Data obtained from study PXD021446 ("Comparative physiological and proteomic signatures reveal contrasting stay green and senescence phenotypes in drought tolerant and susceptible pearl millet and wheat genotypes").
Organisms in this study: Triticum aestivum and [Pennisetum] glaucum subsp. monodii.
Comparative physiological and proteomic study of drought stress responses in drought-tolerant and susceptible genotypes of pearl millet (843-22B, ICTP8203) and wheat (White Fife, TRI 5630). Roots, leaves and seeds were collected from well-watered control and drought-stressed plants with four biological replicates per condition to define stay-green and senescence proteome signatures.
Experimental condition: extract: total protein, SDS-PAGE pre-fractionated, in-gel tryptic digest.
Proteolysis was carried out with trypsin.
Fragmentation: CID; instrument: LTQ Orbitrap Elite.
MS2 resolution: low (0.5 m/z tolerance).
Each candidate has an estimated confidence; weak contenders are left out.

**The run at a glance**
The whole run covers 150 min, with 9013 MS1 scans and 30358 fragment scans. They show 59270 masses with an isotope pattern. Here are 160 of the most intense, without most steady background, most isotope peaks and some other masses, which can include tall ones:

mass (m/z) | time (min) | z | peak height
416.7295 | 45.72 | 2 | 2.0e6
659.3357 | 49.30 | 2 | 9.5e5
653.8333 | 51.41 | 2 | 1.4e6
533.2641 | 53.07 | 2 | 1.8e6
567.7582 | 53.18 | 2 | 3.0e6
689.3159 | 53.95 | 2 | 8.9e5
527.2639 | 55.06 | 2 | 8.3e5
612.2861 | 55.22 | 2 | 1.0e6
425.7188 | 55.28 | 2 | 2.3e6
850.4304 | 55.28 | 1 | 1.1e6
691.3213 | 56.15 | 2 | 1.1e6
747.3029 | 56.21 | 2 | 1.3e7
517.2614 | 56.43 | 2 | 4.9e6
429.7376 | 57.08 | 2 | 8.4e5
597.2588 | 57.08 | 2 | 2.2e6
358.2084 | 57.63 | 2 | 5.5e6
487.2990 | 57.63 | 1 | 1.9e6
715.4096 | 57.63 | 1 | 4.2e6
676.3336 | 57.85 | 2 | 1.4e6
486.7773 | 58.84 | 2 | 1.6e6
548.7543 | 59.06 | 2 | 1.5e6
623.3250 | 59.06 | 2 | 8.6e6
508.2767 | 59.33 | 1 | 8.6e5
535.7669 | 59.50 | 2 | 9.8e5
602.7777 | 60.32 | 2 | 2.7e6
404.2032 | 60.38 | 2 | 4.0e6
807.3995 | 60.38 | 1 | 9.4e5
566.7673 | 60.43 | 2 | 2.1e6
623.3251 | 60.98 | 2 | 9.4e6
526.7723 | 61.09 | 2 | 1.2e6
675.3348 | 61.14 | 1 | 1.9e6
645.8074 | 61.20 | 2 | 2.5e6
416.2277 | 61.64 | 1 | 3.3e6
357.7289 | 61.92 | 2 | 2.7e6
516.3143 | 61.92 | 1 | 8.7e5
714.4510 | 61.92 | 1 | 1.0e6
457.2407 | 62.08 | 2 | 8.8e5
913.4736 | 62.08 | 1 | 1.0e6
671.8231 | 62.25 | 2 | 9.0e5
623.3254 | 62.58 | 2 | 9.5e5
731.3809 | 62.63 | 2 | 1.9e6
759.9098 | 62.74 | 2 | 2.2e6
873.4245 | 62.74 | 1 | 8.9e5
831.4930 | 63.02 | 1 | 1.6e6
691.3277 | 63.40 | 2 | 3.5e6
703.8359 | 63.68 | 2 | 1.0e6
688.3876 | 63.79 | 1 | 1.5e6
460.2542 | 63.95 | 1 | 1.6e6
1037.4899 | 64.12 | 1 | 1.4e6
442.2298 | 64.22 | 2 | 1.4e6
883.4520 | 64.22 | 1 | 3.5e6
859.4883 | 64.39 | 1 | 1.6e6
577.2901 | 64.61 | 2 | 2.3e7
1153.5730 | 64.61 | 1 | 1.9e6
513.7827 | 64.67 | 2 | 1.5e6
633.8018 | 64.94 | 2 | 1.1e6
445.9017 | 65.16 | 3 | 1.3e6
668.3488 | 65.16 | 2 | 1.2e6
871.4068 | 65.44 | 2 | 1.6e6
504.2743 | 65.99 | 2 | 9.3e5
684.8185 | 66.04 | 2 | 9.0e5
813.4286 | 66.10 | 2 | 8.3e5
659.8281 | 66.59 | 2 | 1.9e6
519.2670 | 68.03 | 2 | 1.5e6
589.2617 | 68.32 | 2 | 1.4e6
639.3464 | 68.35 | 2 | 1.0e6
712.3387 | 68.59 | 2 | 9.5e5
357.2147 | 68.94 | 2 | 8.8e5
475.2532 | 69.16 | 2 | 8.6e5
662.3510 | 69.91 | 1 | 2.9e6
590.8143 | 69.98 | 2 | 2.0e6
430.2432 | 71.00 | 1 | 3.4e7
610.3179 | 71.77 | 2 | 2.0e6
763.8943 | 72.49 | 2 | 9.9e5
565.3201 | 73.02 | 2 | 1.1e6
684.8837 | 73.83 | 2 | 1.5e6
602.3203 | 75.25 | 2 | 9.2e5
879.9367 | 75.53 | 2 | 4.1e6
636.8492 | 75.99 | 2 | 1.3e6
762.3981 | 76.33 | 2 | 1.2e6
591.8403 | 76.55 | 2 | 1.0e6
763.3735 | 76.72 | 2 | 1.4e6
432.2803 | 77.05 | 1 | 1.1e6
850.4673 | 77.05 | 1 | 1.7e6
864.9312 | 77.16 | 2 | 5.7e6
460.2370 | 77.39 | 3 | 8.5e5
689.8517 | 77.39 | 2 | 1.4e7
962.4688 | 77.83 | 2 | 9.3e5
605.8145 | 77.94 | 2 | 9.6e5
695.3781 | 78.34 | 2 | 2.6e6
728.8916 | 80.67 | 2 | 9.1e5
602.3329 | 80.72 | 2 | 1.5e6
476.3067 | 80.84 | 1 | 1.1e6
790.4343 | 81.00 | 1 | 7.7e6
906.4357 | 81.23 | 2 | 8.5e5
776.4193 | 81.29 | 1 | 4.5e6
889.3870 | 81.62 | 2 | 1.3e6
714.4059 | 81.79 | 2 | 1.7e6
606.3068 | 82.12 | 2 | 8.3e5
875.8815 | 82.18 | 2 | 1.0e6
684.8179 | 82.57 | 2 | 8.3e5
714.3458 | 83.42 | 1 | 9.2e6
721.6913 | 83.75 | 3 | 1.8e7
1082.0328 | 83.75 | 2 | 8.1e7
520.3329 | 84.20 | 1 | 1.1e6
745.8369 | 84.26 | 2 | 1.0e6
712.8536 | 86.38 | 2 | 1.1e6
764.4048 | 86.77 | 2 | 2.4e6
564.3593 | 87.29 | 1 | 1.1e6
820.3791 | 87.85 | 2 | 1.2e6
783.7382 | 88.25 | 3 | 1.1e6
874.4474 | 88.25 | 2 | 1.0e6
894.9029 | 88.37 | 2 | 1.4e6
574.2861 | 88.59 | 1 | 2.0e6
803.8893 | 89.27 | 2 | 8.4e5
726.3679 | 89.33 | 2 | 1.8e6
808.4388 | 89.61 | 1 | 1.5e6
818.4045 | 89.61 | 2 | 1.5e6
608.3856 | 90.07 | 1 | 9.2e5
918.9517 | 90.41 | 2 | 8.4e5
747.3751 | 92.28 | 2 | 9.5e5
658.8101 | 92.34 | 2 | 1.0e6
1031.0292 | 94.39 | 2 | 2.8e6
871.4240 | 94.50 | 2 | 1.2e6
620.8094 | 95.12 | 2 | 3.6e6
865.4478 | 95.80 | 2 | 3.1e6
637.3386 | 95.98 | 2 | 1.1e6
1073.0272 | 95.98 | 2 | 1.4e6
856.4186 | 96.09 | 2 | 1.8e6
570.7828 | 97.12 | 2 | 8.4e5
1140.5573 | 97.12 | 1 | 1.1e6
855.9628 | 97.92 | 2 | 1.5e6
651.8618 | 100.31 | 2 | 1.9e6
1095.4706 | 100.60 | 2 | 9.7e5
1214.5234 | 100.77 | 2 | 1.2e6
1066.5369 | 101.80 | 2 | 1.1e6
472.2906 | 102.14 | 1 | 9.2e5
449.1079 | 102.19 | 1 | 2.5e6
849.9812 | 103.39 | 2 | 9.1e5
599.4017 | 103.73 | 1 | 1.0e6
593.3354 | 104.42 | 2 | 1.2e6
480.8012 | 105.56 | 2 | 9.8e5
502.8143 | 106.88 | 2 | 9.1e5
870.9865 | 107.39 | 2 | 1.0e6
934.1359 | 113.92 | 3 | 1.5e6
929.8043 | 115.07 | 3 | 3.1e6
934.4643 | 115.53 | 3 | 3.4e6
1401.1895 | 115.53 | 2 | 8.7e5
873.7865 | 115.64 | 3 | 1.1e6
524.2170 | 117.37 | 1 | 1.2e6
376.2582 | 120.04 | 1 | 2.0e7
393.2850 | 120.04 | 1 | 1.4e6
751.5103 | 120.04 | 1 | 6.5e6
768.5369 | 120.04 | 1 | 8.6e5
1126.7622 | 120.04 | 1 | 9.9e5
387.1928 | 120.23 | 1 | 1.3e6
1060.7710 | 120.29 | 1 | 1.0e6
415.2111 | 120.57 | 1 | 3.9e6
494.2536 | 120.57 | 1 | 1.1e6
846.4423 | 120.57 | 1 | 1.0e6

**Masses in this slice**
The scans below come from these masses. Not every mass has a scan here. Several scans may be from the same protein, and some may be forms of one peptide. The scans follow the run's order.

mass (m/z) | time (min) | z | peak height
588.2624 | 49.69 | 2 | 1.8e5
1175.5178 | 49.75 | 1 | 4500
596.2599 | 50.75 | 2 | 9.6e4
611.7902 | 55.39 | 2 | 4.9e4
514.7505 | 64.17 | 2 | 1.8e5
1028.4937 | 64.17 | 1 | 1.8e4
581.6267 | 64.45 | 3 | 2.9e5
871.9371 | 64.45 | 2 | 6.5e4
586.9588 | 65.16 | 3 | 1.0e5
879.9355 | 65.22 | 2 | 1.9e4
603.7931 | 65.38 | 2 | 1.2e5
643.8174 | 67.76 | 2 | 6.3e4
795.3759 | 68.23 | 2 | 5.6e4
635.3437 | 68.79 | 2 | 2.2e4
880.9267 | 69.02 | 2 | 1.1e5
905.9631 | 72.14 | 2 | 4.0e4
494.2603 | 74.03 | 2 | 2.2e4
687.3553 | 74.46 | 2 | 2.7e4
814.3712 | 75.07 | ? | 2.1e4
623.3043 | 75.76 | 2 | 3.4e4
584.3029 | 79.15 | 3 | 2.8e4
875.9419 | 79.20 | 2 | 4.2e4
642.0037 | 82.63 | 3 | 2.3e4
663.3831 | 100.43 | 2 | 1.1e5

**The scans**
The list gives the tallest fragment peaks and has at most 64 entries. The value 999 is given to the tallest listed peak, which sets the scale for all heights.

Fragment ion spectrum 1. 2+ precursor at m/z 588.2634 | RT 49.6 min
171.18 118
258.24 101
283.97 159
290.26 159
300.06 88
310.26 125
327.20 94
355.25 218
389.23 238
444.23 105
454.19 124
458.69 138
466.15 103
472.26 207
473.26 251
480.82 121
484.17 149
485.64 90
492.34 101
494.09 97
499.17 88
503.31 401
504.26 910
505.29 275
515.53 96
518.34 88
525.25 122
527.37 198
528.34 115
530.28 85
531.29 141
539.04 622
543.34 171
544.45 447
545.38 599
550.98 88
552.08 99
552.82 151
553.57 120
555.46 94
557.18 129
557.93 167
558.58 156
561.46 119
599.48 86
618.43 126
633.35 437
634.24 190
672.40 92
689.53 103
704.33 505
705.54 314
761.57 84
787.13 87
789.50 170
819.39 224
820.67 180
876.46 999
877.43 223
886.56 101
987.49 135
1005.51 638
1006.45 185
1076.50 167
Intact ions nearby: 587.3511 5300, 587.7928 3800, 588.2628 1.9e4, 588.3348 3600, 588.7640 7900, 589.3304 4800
Putative IDs:
1. VAEGDAEDVDR | very high, 99%
Protein: Aldehyde dehydrogenase domain-containing protein (CFC21_108533, A0A9R1MJ53, Triticum aestivum)
Identified fragments: y(2) at 290.26, y(3) at 389.23, y(4) at 504.26, y(5) at 633.35, y(6) at 704.33, y(7) at 819.39, y(8) at 876.46, y(9) at 1005.51, y(9)(2+) at 503.31, y(10) at 1076.50, y(10)(2+) at 539.04, b(2) at 171.18, b(3) at 300.06, b(5) at 472.26, b(6) at 543.34, b(7) at 672.40, b(9) at 886.56, y(9)-H2O at 987.49, b(5)-H2O at 454.19, b(6)-H2O at 525.25, y(4)+i at 505.29, y(5)+i at 634.24, y(8)+i at 877.43, y(9)+i at 1006.45

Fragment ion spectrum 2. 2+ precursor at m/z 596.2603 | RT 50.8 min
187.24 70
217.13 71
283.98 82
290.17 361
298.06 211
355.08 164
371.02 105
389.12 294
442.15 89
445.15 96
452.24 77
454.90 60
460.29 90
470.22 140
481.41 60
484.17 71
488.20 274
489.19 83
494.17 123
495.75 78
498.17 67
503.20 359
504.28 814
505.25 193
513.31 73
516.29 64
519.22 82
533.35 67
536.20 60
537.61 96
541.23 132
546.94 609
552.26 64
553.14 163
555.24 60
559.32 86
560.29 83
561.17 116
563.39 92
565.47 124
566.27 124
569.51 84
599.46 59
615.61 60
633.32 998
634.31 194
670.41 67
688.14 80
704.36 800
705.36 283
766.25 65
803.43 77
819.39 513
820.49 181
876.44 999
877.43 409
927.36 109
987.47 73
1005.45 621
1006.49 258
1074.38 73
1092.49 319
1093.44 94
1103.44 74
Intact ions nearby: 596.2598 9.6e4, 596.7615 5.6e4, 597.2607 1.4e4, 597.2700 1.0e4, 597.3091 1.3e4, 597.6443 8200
Putative IDs:
1. VSEGDAEDVDR | very high, 99%
Protein: a variant or close relative of Aldehyde dehydrogenase domain-containing protein (CFC21_108533, A0A9R1MJ53, Triticum aestivum)
Identified fragments: y(2) at 290.17, y(3) at 389.12, y(4) at 504.28, y(5) at 633.32, y(6) at 704.36, y(7) at 819.39, y(8) at 876.44, y(9) at 1005.45, y(9)(2+) at 503.20, y(10) at 1092.49, y(10)(2+) at 546.94, b(2) at 187.24, b(5) at 488.20, b(6) at 559.32, b(8) at 803.43, y(9)-H2O at 987.47, y(10)-H2O at 1074.38, b(5)-H2O at 470.22, b(6)-H2O at 541.23, b(7)-H2O at 670.41, b(5)+i at 489.19, y(4)+i at 505.25, y(5)+i at 634.31, y(6)+i at 705.36, y(7)+i at 820.49, y(8)+i at 877.43, y(9)+i at 1006.49, y(10)+i at 1093.44

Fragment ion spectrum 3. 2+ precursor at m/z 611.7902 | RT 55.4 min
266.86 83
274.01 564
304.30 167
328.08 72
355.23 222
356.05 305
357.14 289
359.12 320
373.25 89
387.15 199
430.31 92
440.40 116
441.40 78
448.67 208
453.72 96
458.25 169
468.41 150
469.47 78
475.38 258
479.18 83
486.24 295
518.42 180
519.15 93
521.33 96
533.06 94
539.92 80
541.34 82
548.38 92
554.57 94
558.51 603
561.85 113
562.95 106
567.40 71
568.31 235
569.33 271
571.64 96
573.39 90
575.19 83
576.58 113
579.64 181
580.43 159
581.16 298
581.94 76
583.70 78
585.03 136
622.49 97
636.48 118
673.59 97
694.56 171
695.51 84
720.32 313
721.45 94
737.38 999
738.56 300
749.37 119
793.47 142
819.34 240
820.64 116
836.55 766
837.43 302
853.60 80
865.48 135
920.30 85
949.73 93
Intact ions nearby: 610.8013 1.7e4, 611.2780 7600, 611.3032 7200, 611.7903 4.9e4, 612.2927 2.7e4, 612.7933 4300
Putative IDs:
1. TGDIVDM[Oxidation]K[Carbamyl]ER | high, 90%
Protein: T-complex protein 1 subunit gamma (CFC21_109791, A0A9R1MLS8, Triticum aestivum)
Identified fragments: y(2) at 304.30, y(3) at 475.38, y(4) at 622.49, y(5) at 737.38, y(6) at 836.55, b(3) at 274.01, b(4) at 387.15, b(5) at 486.24, y(3)-NH3 or a(5) at 458.25, y(5)+i at 738.56, y(6)+i at 837.43

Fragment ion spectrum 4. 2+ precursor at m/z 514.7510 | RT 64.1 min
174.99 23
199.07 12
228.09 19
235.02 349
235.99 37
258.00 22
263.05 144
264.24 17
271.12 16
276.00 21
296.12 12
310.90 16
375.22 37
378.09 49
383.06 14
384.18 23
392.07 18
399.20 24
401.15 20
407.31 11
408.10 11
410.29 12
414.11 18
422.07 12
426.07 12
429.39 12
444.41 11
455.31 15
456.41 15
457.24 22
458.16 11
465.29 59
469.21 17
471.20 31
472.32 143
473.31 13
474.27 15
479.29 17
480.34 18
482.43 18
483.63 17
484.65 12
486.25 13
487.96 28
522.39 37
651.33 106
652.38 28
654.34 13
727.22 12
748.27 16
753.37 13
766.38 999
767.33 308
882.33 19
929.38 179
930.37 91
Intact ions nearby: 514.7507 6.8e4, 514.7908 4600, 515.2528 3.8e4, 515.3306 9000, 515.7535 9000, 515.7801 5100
Putative IDs:
1. VYDEFVEK | very high, 99%
Protein: Aldehyde dehydrogenase domain-containing protein (CFC21_108533, A0A9R1MJ53, Triticum aestivum)
Identified fragments: y(2) at 276.00, y(3) at 375.22, y(4) at 522.39, y(5) at 651.33, y(6) at 766.38, y(6)(2+) at 384.18, y(7) at 929.38, y(7)(2+) at 465.29, b(2) at 263.05, b(3) at 378.09, a(2) at 235.02, y(5)+i at 652.38, y(6)+i at 767.33, y(7)+i at 930.37

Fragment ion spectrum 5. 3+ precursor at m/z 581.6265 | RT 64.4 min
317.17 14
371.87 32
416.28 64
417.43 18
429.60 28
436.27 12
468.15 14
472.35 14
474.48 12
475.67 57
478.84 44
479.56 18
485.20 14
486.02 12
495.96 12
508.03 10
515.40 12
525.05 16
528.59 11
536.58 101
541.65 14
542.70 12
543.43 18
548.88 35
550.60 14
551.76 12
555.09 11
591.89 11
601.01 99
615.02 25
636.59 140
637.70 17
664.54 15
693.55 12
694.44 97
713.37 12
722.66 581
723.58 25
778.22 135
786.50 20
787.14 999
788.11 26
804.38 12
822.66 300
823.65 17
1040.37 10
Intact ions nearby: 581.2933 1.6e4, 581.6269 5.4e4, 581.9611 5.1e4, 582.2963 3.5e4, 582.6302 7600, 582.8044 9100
Putative IDs:
1. VAEGDAEDVDRAVVAAR | very high, 99%
Protein: Aldehyde dehydrogenase domain-containing protein (CFC21_108533, A0A9R1MJ53, Triticum aestivum)
Identified fragments: y(4) at 416.28, y(7)(2+) at 371.87, y(8)(2+) at 429.60, y(9)(2+) at 478.84, y(10)(2+) at 536.58, y(11)(2+) at 601.01, y(12)(2+) at 636.59, y(14)(2+) at 722.66, y(15)(2+) at 787.14, y(16)(2+) at 822.66, y(16)(3+) at 548.88, b(12)(2+) at 615.02, y(15)-H2O(2+) or y(15)-NH3(2+) at 778.22, y(4)+i at 417.43

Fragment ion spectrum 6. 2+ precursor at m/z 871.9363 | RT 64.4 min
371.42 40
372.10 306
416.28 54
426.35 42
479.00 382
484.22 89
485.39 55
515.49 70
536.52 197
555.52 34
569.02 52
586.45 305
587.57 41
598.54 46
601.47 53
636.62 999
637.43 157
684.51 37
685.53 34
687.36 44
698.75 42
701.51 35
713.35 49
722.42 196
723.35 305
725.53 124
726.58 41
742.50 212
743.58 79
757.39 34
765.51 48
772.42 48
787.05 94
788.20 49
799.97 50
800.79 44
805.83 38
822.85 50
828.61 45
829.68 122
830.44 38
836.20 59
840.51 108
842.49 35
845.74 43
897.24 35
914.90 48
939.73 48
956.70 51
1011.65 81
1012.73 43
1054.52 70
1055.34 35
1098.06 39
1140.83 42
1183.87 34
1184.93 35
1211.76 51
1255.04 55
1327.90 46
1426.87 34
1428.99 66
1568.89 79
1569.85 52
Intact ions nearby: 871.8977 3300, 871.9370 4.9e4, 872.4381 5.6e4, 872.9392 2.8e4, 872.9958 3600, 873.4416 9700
The same neutral mass as scan 5, in a different charge state and at about the same time. Recurring here: that scan's y(4), y(9)(2+), y(10)(2+), y(12)(2+), y(14)(2+) and y(15)(2+).
Putative IDs:
1. VAEGDAEDVDRAVVAAR | very high, 99%
Protein: Aldehyde dehydrogenase domain-containing protein (CFC21_108533, A0A9R1MJ53, Triticum aestivum)
Identified fragments: y(4) at 416.28, y(6) at 586.45, y(7) at 742.50, y(9) at 956.70, y(9)(2+) at 479.00, y(10)(2+) at 536.52, y(12)(2+) at 636.62, y(14)(2+) at 722.42, y(15)(2+) at 787.05, b(16) at 1568.89, y(7)-NH3 at 725.53, y(8)-NH3 at 840.51, y(9)-NH3 at 939.73, y(10)-NH3 at 1054.52, y(6)+i at 587.57, y(7)-NH3+i at 726.58, y(7)+i at 743.58, y(10)-NH3+i at 1055.34, b(16)+i at 1569.85

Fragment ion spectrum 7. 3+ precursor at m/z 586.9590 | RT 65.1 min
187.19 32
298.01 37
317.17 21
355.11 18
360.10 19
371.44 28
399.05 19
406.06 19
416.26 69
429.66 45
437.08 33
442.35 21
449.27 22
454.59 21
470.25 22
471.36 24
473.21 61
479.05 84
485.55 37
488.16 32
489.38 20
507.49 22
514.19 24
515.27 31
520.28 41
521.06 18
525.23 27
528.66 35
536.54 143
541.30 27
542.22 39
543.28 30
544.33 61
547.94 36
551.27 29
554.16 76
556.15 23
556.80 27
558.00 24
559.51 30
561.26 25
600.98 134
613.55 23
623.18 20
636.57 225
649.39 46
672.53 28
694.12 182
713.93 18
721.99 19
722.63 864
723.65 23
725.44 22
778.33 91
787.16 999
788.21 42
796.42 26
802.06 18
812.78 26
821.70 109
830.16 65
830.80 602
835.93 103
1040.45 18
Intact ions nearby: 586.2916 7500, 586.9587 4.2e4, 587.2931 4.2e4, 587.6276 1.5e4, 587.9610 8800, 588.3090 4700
Against scan 2, this peptide measures about 567.35 Da heavier. Recurring here: scan 2's b(2) and b(5). Shifted by that mass, divided by the ion's charge: scan 2's y(9)(2+) to 787.16 (y(15)(2+) here), y(10)(2+) to 830.80 (y(16)(2+) here).
Putative IDs:
1. VSEGDAEDVDRAVVAAR | very high, 99%
Protein: a variant or close relative of Aldehyde dehydrogenase domain-containing protein (CFC21_108533, A0A9R1MJ53, Triticum aestivum)
Identified fragments: y(3) at 317.17, y(4) at 416.26, y(5) at 515.27, y(9)(2+) at 479.05, y(10)(2+) at 536.54, y(11)(2+) at 600.98, y(12)(2+) at 636.57, y(13)(2+) at 694.12, y(14)(2+) at 722.63, y(15)(2+) at 787.16, y(16)(2+) at 830.80, b(2) at 187.19, b(5) at 488.16, b(13)(2+) at 672.53, y(7)-NH3 at 725.44, b(6)-H2O at 541.30, y(15)-NH3(2+) or y(15)-H2O(2+) at 778.33, y(16)-H2O(2+) or y(16)-NH3(2+) at 821.70

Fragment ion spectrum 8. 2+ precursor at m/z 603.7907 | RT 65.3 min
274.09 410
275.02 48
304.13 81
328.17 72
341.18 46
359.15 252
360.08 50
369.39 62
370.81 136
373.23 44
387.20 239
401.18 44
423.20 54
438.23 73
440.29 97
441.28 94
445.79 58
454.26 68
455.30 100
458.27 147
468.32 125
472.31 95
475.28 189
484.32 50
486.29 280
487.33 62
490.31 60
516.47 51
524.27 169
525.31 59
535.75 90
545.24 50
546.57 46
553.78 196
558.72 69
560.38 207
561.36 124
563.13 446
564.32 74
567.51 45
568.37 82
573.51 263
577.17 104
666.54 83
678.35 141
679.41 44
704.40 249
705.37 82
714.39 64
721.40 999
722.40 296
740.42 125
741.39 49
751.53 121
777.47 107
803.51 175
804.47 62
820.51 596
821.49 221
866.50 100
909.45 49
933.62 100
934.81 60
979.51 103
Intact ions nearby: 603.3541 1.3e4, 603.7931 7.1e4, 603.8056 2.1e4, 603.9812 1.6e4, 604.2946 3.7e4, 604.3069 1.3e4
Against scan 3, the neutral mass is about 16.00 Da lighter. The peaks in common include that scan's b(3), b(4), b(5), y(2) and y(3). Moved by the same mass: scan 3's y(5) to 721.40, y(6) to 820.51.
Putative IDs:
1. TGDIVDMK[Carbamyl]ER | high, 90%
Protein: T-complex protein 1 subunit gamma (CFC21_109791, A0A9R1MLS8, Triticum aestivum)
Identified fragments: y(2) at 304.13, y(3) at 475.28, y(5) at 721.40, y(6) at 820.51, y(7) at 933.62, b(3) at 274.09, b(4) at 387.20, b(5) at 486.29, b(5)-H2O at 468.32, b(7)-H2O at 714.39, a(4) at 359.15, a(7) or y(5)-NH3 at 704.40, b(5)+i at 487.33, y(5)+i at 722.40, y(6)+i at 821.49, y(7)+i at 934.81

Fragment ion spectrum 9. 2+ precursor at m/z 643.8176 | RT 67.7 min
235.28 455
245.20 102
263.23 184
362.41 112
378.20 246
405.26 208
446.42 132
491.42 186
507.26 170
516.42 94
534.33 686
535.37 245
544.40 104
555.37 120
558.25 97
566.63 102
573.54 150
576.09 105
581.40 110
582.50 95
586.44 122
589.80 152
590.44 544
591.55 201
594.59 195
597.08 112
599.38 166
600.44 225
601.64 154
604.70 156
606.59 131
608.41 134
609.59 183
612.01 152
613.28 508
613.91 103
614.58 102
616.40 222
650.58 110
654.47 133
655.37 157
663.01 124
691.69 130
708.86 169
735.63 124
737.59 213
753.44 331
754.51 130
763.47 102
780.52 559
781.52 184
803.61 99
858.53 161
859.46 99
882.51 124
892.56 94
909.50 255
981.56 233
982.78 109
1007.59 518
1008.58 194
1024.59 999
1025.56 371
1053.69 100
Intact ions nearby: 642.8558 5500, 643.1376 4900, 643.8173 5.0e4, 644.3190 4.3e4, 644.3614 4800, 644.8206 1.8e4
Relative to scan 4, the neutral mass is about 258.13 Da heavier. The peaks in common include scan 4's b(2) and b(3). Moved by the same mass: that scan's y(2) to 534.33 (y(4) here), y(4) to 780.52 (y(6) here), y(5) to 909.50 (y(7) here), y(6) to 1024.59 (y(8) here).
Putative IDs:
1. VYDEFVEK[Carbamyl]SK | high, 90%
Protein: Aldehyde dehydrogenase domain-containing protein (CFC21_108533, A0A9R1MJ53, Triticum aestivum)
Identified fragments: y(3) at 405.26, y(4) at 534.33, y(6) at 780.52, y(7) at 909.50, y(8) at 1024.59, b(2) at 263.23, b(3) at 378.20, b(4) at 507.26, b(5) at 654.47, b(6) at 753.44, b(7) at 882.51, y(5)-NH3 at 616.40, y(6)-NH3 at 763.47, b(2)-H2O at 245.20, a(2) at 235.28, y(4)+i at 535.37, b(6)+i at 754.51, y(6)+i at 781.52, y(8)+i at 1025.56

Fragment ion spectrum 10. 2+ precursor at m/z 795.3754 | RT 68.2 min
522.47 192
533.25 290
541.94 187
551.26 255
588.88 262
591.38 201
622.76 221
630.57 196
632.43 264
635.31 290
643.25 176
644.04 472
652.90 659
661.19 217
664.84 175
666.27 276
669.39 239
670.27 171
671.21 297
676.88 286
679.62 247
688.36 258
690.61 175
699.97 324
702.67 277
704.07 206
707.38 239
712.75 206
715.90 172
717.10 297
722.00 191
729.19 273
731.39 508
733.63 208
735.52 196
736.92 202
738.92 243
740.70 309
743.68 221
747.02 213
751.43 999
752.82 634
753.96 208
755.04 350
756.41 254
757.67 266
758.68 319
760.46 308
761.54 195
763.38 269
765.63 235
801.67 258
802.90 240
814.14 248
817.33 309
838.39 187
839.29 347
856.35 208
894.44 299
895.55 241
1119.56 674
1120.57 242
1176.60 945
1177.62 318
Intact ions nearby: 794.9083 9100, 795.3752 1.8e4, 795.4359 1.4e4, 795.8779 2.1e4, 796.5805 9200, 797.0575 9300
Putative IDs:
1. GVEQGPQIDDEQFK | very high, 99%
Protein: Aldehyde dehydrogenase domain-containing protein (CFC21_108533, A0A9R1MJ53, Triticum aestivum)
Identified fragments: y(5) at 666.27, y(7) at 894.44, y(9) at 1119.56, y(10) at 1176.60, y(10)(2+) at 588.88, y(11)(2+) at 652.90, y(4)-H2O at 533.25, y(6)-H2O at 763.38, y(4) or b(6)-NH3 at 551.26, y(9)+i at 1120.57, y(10)+i at 1177.62

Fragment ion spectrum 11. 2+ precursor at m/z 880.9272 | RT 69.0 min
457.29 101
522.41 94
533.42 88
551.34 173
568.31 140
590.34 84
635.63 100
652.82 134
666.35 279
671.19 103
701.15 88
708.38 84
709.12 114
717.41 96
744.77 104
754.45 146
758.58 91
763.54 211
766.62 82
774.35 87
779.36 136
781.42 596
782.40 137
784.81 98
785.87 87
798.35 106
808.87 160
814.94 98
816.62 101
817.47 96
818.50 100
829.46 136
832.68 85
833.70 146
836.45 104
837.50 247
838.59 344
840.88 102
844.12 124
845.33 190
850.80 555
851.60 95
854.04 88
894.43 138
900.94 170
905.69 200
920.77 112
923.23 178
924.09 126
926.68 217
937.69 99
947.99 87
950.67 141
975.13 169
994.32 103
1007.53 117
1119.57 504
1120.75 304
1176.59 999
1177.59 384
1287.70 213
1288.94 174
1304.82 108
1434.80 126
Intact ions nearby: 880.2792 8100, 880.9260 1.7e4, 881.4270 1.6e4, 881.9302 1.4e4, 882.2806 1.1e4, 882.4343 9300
Compared with scan 10, the neutral mass is about 171.10 Da heavier. The peaks in common include scan 10's y(5), y(7), y(9), y(10) and y(11)(2+).
Putative IDs:
1. K[Carbamyl]GVEQGPQIDDEQFK | high, 85%
Protein: Aldehyde dehydrogenase domain-containing protein (CFC21_108533, A0A9R1MJ53, Triticum aestivum)
Identified fragments: y(4) at 551.34, y(5) at 666.35, y(6) at 781.42, y(7) at 894.43, y(9) at 1119.57, y(10) at 1176.59, y(11)(2+) at 652.82, y(12)(2+) at 717.41, b(4) at 457.29, b(5)-NH3 at 568.31, y(6)+i at 782.40, y(9)+i at 1120.75, y(10)+i at 1177.59

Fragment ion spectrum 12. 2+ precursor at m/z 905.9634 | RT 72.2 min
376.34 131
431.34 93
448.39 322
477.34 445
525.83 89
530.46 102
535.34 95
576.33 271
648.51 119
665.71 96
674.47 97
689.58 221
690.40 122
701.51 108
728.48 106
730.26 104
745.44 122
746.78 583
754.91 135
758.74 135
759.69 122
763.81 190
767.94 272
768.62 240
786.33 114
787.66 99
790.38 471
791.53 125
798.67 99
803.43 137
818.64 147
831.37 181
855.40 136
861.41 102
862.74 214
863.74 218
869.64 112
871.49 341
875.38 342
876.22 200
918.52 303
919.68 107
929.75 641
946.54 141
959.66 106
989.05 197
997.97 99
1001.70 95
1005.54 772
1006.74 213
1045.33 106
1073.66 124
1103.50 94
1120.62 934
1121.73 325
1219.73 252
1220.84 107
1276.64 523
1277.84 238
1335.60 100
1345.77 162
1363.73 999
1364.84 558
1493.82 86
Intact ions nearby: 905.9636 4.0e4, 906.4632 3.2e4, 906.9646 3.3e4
Putative IDs:
1. YIK[Carbamyl]SGVDSGATLVTGGDK | high, 90%
Protein: Aldehyde dehydrogenase domain-containing protein (CFC21_108533, A0A9R1MJ53, Triticum aestivum)
Identified fragments: y(4) at 376.34, y(5) at 477.34, y(6) at 576.33, y(7) at 689.58, y(8) at 790.38, y(9) at 861.41, y(10) at 918.52, y(11) at 1005.54, y(12) at 1120.62, y(13) at 1219.73, y(14) at 1276.64, y(15) at 1363.73, y(16)(2+) at 767.94, b(3) at 448.39, b(4) at 535.34, y(12)-NH3 at 1103.50, y(15)-H2O at 1345.77, b(6)-NH3 at 674.47, b(8)-H2O at 875.38, b(3)-NH3 or y(9)(2+) at 431.34, y(7)+i at 690.40, y(8)+i at 791.53, b(8)-H2O+i at 876.22, y(10)+i at 919.68, y(12)+i at 1121.73, y(13)+i at 1220.84, y(15)+i at 1364.84

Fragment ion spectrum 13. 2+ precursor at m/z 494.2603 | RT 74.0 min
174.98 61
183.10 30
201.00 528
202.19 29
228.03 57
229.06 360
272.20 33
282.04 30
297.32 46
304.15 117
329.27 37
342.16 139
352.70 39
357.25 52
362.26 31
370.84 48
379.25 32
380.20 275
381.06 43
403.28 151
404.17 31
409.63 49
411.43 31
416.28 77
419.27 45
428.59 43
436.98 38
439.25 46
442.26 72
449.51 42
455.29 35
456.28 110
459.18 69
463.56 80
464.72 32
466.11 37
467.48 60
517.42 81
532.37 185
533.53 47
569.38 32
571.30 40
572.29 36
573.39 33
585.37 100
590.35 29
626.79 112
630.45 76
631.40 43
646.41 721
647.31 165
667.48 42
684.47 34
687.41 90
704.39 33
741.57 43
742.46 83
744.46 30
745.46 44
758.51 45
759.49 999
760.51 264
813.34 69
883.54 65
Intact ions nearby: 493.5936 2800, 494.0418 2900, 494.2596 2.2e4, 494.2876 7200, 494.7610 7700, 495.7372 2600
Putative IDs:
1. DILNEVER | very high, 99%
Protein: T-complex protein 1 subunit gamma (CFC21_109791, A0A9R1MLS8, Triticum aestivum)
Identified fragments: y(2) at 304.15, y(3) at 403.28, y(4) at 532.37, y(5) at 646.41, y(6) at 759.49, y(6)(2+) at 380.20, b(2) at 229.06, b(3) at 342.16, b(4) at 456.28, b(5) at 585.37, b(6) at 684.47, b(7) at 813.34, y(6)-NH3 at 742.46, b(4)-NH3 at 439.25, a(2) at 201.00, y(3)+i at 404.17, y(4)+i at 533.53, y(5)+i at 647.31, y(6)+i at 760.51

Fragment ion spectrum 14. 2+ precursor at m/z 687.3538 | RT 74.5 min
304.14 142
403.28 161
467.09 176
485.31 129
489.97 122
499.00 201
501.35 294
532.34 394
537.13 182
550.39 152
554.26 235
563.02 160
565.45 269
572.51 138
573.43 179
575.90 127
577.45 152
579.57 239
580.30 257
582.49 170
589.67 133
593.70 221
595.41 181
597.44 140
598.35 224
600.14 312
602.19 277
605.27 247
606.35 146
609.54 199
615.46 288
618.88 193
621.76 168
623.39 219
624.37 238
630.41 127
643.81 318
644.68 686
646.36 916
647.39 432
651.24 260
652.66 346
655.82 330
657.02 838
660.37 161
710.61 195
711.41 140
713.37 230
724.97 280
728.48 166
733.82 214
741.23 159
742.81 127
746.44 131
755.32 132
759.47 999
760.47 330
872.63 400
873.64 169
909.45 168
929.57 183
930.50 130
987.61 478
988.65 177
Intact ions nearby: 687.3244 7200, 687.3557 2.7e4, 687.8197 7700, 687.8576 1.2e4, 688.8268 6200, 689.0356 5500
Compared with scan 13, this peptide measures about 386.19 Da heavier. The peaks in common include scan 13's y(2), y(3), y(4), y(5) and y(6). Shifted by that mass: that scan's b(2) to 615.46 (b(6) here), b(3) to 728.48 (b(7) here).
Putative IDs:
1. GASK[Carbamyl]DILNEVER | high, 90%
Protein: T-complex protein 1 subunit gamma (CFC21_109791, A0A9R1MLS8, Triticum aestivum)
Identified fragments: y(2) at 304.14, y(3) at 403.28, y(4) at 532.34, y(5) at 646.36, y(6) at 759.47, y(7) at 872.63, y(8) at 987.61, y(10)(2+) at 623.39, b(6) at 615.46, b(7) at 728.48, b(5)-NH3 at 485.31, b(6)-H2O at 597.44, b(6)-NH3 at 598.35, y(5)+i at 647.39, y(6)+i at 760.47, y(7)+i at 873.64, y(8)+i at 988.65

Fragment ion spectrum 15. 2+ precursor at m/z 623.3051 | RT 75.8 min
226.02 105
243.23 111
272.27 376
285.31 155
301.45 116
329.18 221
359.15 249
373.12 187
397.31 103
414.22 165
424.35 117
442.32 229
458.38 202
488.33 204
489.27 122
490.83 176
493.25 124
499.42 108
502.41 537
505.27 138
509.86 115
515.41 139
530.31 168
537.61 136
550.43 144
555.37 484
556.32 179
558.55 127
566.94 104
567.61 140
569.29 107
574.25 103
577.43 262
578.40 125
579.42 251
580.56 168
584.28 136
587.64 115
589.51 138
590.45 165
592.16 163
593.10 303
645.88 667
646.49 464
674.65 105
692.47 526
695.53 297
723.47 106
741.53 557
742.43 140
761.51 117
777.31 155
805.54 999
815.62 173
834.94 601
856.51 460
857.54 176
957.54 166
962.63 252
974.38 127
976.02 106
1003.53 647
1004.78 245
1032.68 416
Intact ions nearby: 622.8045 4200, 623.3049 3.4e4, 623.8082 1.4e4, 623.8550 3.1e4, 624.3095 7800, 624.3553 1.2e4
Putative IDs:
1. K[Carbamyl]AFDEGPWPR | moderate, 65%
2. [Carbamyl]-KAFDEGPWPR | very low, 25%
Too few site-determining ions to place the modification firmly.
Protein: Aldehyde dehydrogenase domain-containing protein (CFC21_108533, A0A9R1MJ53, Triticum aestivum)
Identified fragments for the leading candidate: y(2) at 272.27, y(3) at 458.38, y(4) at 555.37, y(6) at 741.53, y(7) at 856.51, y(8) at 1003.53, y(8)(2+) at 502.41, b(2) at 243.23, b(4) at 505.27, y(6)-H2O at 723.47, b(4)-NH3 at 488.33, b(8)-NH3 at 957.54, y(4)+i at 556.32, y(6)+i at 742.43, y(7)+i at 857.54

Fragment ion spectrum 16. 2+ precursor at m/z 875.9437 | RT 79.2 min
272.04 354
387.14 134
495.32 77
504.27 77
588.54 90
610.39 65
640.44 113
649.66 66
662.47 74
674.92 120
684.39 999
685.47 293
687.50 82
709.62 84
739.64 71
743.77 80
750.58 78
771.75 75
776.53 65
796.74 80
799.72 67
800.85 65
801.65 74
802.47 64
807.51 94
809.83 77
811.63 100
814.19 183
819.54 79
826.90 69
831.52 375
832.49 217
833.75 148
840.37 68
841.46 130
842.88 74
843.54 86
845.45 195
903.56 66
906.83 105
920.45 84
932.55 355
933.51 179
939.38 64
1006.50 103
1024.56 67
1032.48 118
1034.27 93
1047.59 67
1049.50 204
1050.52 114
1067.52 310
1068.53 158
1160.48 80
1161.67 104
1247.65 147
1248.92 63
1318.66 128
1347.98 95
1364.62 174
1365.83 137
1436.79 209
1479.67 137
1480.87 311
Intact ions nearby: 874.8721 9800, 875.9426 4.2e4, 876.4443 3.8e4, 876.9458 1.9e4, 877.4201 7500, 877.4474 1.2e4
Putative IDs:
1. FVDAASGK[Carbamyl]TFPTVDPR | high, 90%
Protein: Aldehyde dehydrogenase domain-containing protein (CFC21_108533, A0A9R1MJ53, Triticum aestivum)
Identified fragments: y(2) at 272.04, y(3) at 387.14, y(6) at 684.39, y(7) at 831.52, y(8) at 932.55, y(10) at 1160.48, y(11) at 1247.65, y(12) at 1318.66, b(5) at 504.27, b(8) at 819.54, b(9) at 920.45, b(10) at 1067.52, b(13) at 1364.62, b(14) at 1479.67, b(9)-NH3 at 903.56, b(10)-H2O at 1049.50, y(6)+i at 685.47, y(7)+i at 832.49, y(8)+i at 933.51, b(10)+i at 1068.53

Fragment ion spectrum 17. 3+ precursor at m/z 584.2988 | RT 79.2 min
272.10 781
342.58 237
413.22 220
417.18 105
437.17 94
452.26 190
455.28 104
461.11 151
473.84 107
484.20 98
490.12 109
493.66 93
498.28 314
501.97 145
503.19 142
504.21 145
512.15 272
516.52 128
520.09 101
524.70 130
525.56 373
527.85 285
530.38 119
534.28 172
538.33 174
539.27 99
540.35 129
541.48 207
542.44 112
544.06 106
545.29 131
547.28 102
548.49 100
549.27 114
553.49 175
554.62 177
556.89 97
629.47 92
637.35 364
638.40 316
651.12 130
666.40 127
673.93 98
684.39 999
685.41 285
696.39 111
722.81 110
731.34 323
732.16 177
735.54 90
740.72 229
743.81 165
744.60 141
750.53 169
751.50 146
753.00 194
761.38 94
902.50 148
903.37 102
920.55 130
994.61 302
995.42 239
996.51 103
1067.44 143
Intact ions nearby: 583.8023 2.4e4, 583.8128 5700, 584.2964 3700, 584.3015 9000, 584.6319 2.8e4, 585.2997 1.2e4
Putative IDs: no confident match

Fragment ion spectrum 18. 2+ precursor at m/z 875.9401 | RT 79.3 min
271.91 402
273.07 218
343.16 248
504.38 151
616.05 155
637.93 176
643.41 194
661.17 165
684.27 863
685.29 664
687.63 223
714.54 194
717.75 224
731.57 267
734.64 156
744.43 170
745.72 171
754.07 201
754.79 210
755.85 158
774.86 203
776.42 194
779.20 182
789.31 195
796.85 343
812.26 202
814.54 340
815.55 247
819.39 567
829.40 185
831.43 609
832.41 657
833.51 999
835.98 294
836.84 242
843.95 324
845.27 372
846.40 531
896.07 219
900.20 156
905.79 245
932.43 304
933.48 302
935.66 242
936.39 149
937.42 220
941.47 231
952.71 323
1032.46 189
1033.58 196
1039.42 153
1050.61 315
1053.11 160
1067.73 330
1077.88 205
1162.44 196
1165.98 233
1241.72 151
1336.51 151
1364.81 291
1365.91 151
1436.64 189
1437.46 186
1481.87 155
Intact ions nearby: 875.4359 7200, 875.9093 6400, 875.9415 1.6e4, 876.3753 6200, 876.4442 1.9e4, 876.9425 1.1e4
Putative IDs:
1. FVDAASGK[Carbamyl]TFPTVDPR | very low, 35%
Protein: Aldehyde dehydrogenase domain-containing protein (CFC21_108533, A0A9R1MJ53, Triticum aestivum), if the peptide is right
Identified fragments: y(2) at 271.91, y(6) at 684.27, y(7) at 831.43, y(8) at 932.43, b(5) at 504.38, b(8) at 819.39, b(10) at 1067.73, b(13) at 1364.81, b(13)+i at 1365.91

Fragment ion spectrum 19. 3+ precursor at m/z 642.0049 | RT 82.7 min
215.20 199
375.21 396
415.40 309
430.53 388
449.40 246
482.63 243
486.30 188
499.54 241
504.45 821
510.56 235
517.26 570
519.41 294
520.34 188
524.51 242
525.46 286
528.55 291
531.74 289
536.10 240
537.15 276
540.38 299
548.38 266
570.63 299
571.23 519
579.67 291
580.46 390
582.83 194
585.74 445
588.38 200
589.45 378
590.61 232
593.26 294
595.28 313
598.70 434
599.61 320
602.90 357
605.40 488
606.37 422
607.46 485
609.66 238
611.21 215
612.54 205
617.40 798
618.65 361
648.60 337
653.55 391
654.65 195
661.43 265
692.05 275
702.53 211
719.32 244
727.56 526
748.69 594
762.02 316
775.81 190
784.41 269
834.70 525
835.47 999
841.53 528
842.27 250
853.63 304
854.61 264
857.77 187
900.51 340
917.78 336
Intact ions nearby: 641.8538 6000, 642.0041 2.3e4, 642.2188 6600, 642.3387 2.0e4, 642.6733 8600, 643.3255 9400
Putative IDs:
1. ELDIAHPAAK[Carbamyl]SMIELSR | high, 85%
Protein: T-complex protein 1 subunit gamma (CFC21_109791, A0A9R1MLS8, Triticum aestivum)
Identified fragments: y(3) at 375.21, y(4) at 504.45, y(5) at 617.40, y(7) at 835.47, y(12)(2+) at 692.05, y(13)(2+) at 727.56, y(14)(2+) at 784.41, y(15)(2+) at 841.53, y(4)-H2O at 486.30, b(6)-H2O at 661.43, a(2) at 215.20

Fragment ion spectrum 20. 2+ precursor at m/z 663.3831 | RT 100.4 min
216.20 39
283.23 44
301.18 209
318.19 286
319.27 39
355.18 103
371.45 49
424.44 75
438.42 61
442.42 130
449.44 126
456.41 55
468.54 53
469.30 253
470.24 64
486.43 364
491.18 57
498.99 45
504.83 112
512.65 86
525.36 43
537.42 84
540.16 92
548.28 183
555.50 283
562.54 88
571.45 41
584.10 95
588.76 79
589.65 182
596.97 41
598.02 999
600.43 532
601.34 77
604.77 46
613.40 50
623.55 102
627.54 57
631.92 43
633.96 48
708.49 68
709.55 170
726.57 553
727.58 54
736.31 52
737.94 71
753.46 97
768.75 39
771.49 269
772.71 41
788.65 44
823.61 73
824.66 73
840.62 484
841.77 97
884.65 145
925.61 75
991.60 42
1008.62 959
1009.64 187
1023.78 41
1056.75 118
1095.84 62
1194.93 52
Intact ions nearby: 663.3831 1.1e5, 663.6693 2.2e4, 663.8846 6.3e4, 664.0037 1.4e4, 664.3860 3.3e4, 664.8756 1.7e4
Putative IDs:
1. AVVTALK[Carbamyl]NPAWL | high, 90%
Protein: Aldehyde dehydrogenase domain-containing protein (CFC21_108533, A0A9R1MJ53, Triticum aestivum)
Identified fragments: y(2) at 318.19, y(4) at 486.43, y(5) at 600.43, y(6) at 771.49, y(7) at 884.65, y(9) at 1056.75, b(5) at 442.42, b(6) at 555.50, b(7) at 726.57, b(8) at 840.62, b(10) at 1008.62, b(11) at 1194.93, b(11)(2+) at 598.02, b(5)-H2O at 424.44, b(6)-H2O at 537.42, b(7)-H2O at 708.49, b(7)-NH3 at 709.55, b(8)-NH3 at 823.61, b(10)-NH3 at 991.60, y(5)+i at 601.34, b(7)+i at 727.58, b(8)+i at 841.77, b(10)+i at 1009.64

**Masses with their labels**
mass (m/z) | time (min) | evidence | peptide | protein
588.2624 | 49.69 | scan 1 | VAEGDAEDVDR | Aldehyde dehydrogenase domain-containing protein (A0A9R1MJ53)
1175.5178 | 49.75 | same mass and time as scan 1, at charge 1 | VAEGDAEDVDR | Aldehyde dehydrogenase domain-containing protein (A0A9R1MJ53)
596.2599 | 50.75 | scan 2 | VSEGDAEDVDR | a variant or close relative of Aldehyde dehydrogenase domain-containing protein (A0A9R1MJ53)
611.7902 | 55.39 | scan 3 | TGDIVDM[Oxidation]K[Carbamyl]ER | T-complex protein 1 subunit gamma (A0A9R1MLS8)
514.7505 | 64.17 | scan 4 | VYDEFVEK | Aldehyde dehydrogenase domain-containing protein (A0A9R1MJ53)
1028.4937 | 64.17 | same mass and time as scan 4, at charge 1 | VYDEFVEK | Aldehyde dehydrogenase domain-containing protein (A0A9R1MJ53)
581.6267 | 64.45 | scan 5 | VAEGDAEDVDRAVVAAR | Aldehyde dehydrogenase domain-containing protein (A0A9R1MJ53)
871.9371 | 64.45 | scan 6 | VAEGDAEDVDRAVVAAR | Aldehyde dehydrogenase domain-containing protein (A0A9R1MJ53)
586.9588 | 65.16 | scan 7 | VSEGDAEDVDRAVVAAR | a variant or close relative of Aldehyde dehydrogenase domain-containing protein (A0A9R1MJ53)
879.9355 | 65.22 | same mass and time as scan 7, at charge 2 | VSEGDAEDVDRAVVAAR | a variant or close relative of Aldehyde dehydrogenase domain-containing protein (A0A9R1MJ53)
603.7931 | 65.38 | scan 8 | TGDIVDMK[Carbamyl]ER | T-complex protein 1 subunit gamma (A0A9R1MLS8)
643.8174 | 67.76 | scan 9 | VYDEFVEK[Carbamyl]SK | Aldehyde dehydrogenase domain-containing protein (A0A9R1MJ53)
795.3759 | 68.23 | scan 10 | GVEQGPQIDDEQFK | Aldehyde dehydrogenase domain-containing protein (A0A9R1MJ53)
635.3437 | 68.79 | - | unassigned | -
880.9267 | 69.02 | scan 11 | K[Carbamyl]GVEQGPQIDDEQFK | Aldehyde dehydrogenase domain-containing protein (A0A9R1MJ53)
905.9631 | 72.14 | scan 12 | YIK[Carbamyl]SGVDSGATLVTGGDK | Aldehyde dehydrogenase domain-containing protein (A0A9R1MJ53)
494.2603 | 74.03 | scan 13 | DILNEVER | T-complex protein 1 subunit gamma (A0A9R1MLS8)
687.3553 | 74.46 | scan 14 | GASK[Carbamyl]DILNEVER | T-complex protein 1 subunit gamma (A0A9R1MLS8)
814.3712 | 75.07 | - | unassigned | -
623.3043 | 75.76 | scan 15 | K[Carbamyl]AFDEGPWPR (site uncertain) | Aldehyde dehydrogenase domain-containing protein (A0A9R1MJ53)
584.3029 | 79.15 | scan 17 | unassigned | -
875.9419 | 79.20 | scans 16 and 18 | FVDAASGK[Carbamyl]TFPTVDPR | Aldehyde dehydrogenase domain-containing protein (A0A9R1MJ53)
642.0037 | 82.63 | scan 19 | ELDIAHPAAK[Carbamyl]SMIELSR | T-complex protein 1 subunit gamma (A0A9R1MLS8)
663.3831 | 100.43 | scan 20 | AVVTALK[Carbamyl]NPAWL | Aldehyde dehydrogenase domain-containing protein (A0A9R1MJ53)

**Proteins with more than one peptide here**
- Scans 1, 2, 4, 5, 6, 7, 9, 10, 11, 12, 15, 16 and 20: 12 peptides of Aldehyde dehydrogenase domain-containing protein (CFC21_108533, A0A9R1MJ53, Triticum aestivum) or of its close relatives. Scan 18 may belong here too.
- Scans 3, 8, 13, 14 and 19: 4 peptides of T-complex protein 1 subunit gamma (CFC21_109791, A0A9R1MLS8, Triticum aestivum). These scans cover residues 69-85, 387-398 and 493-502 of its 565 residues.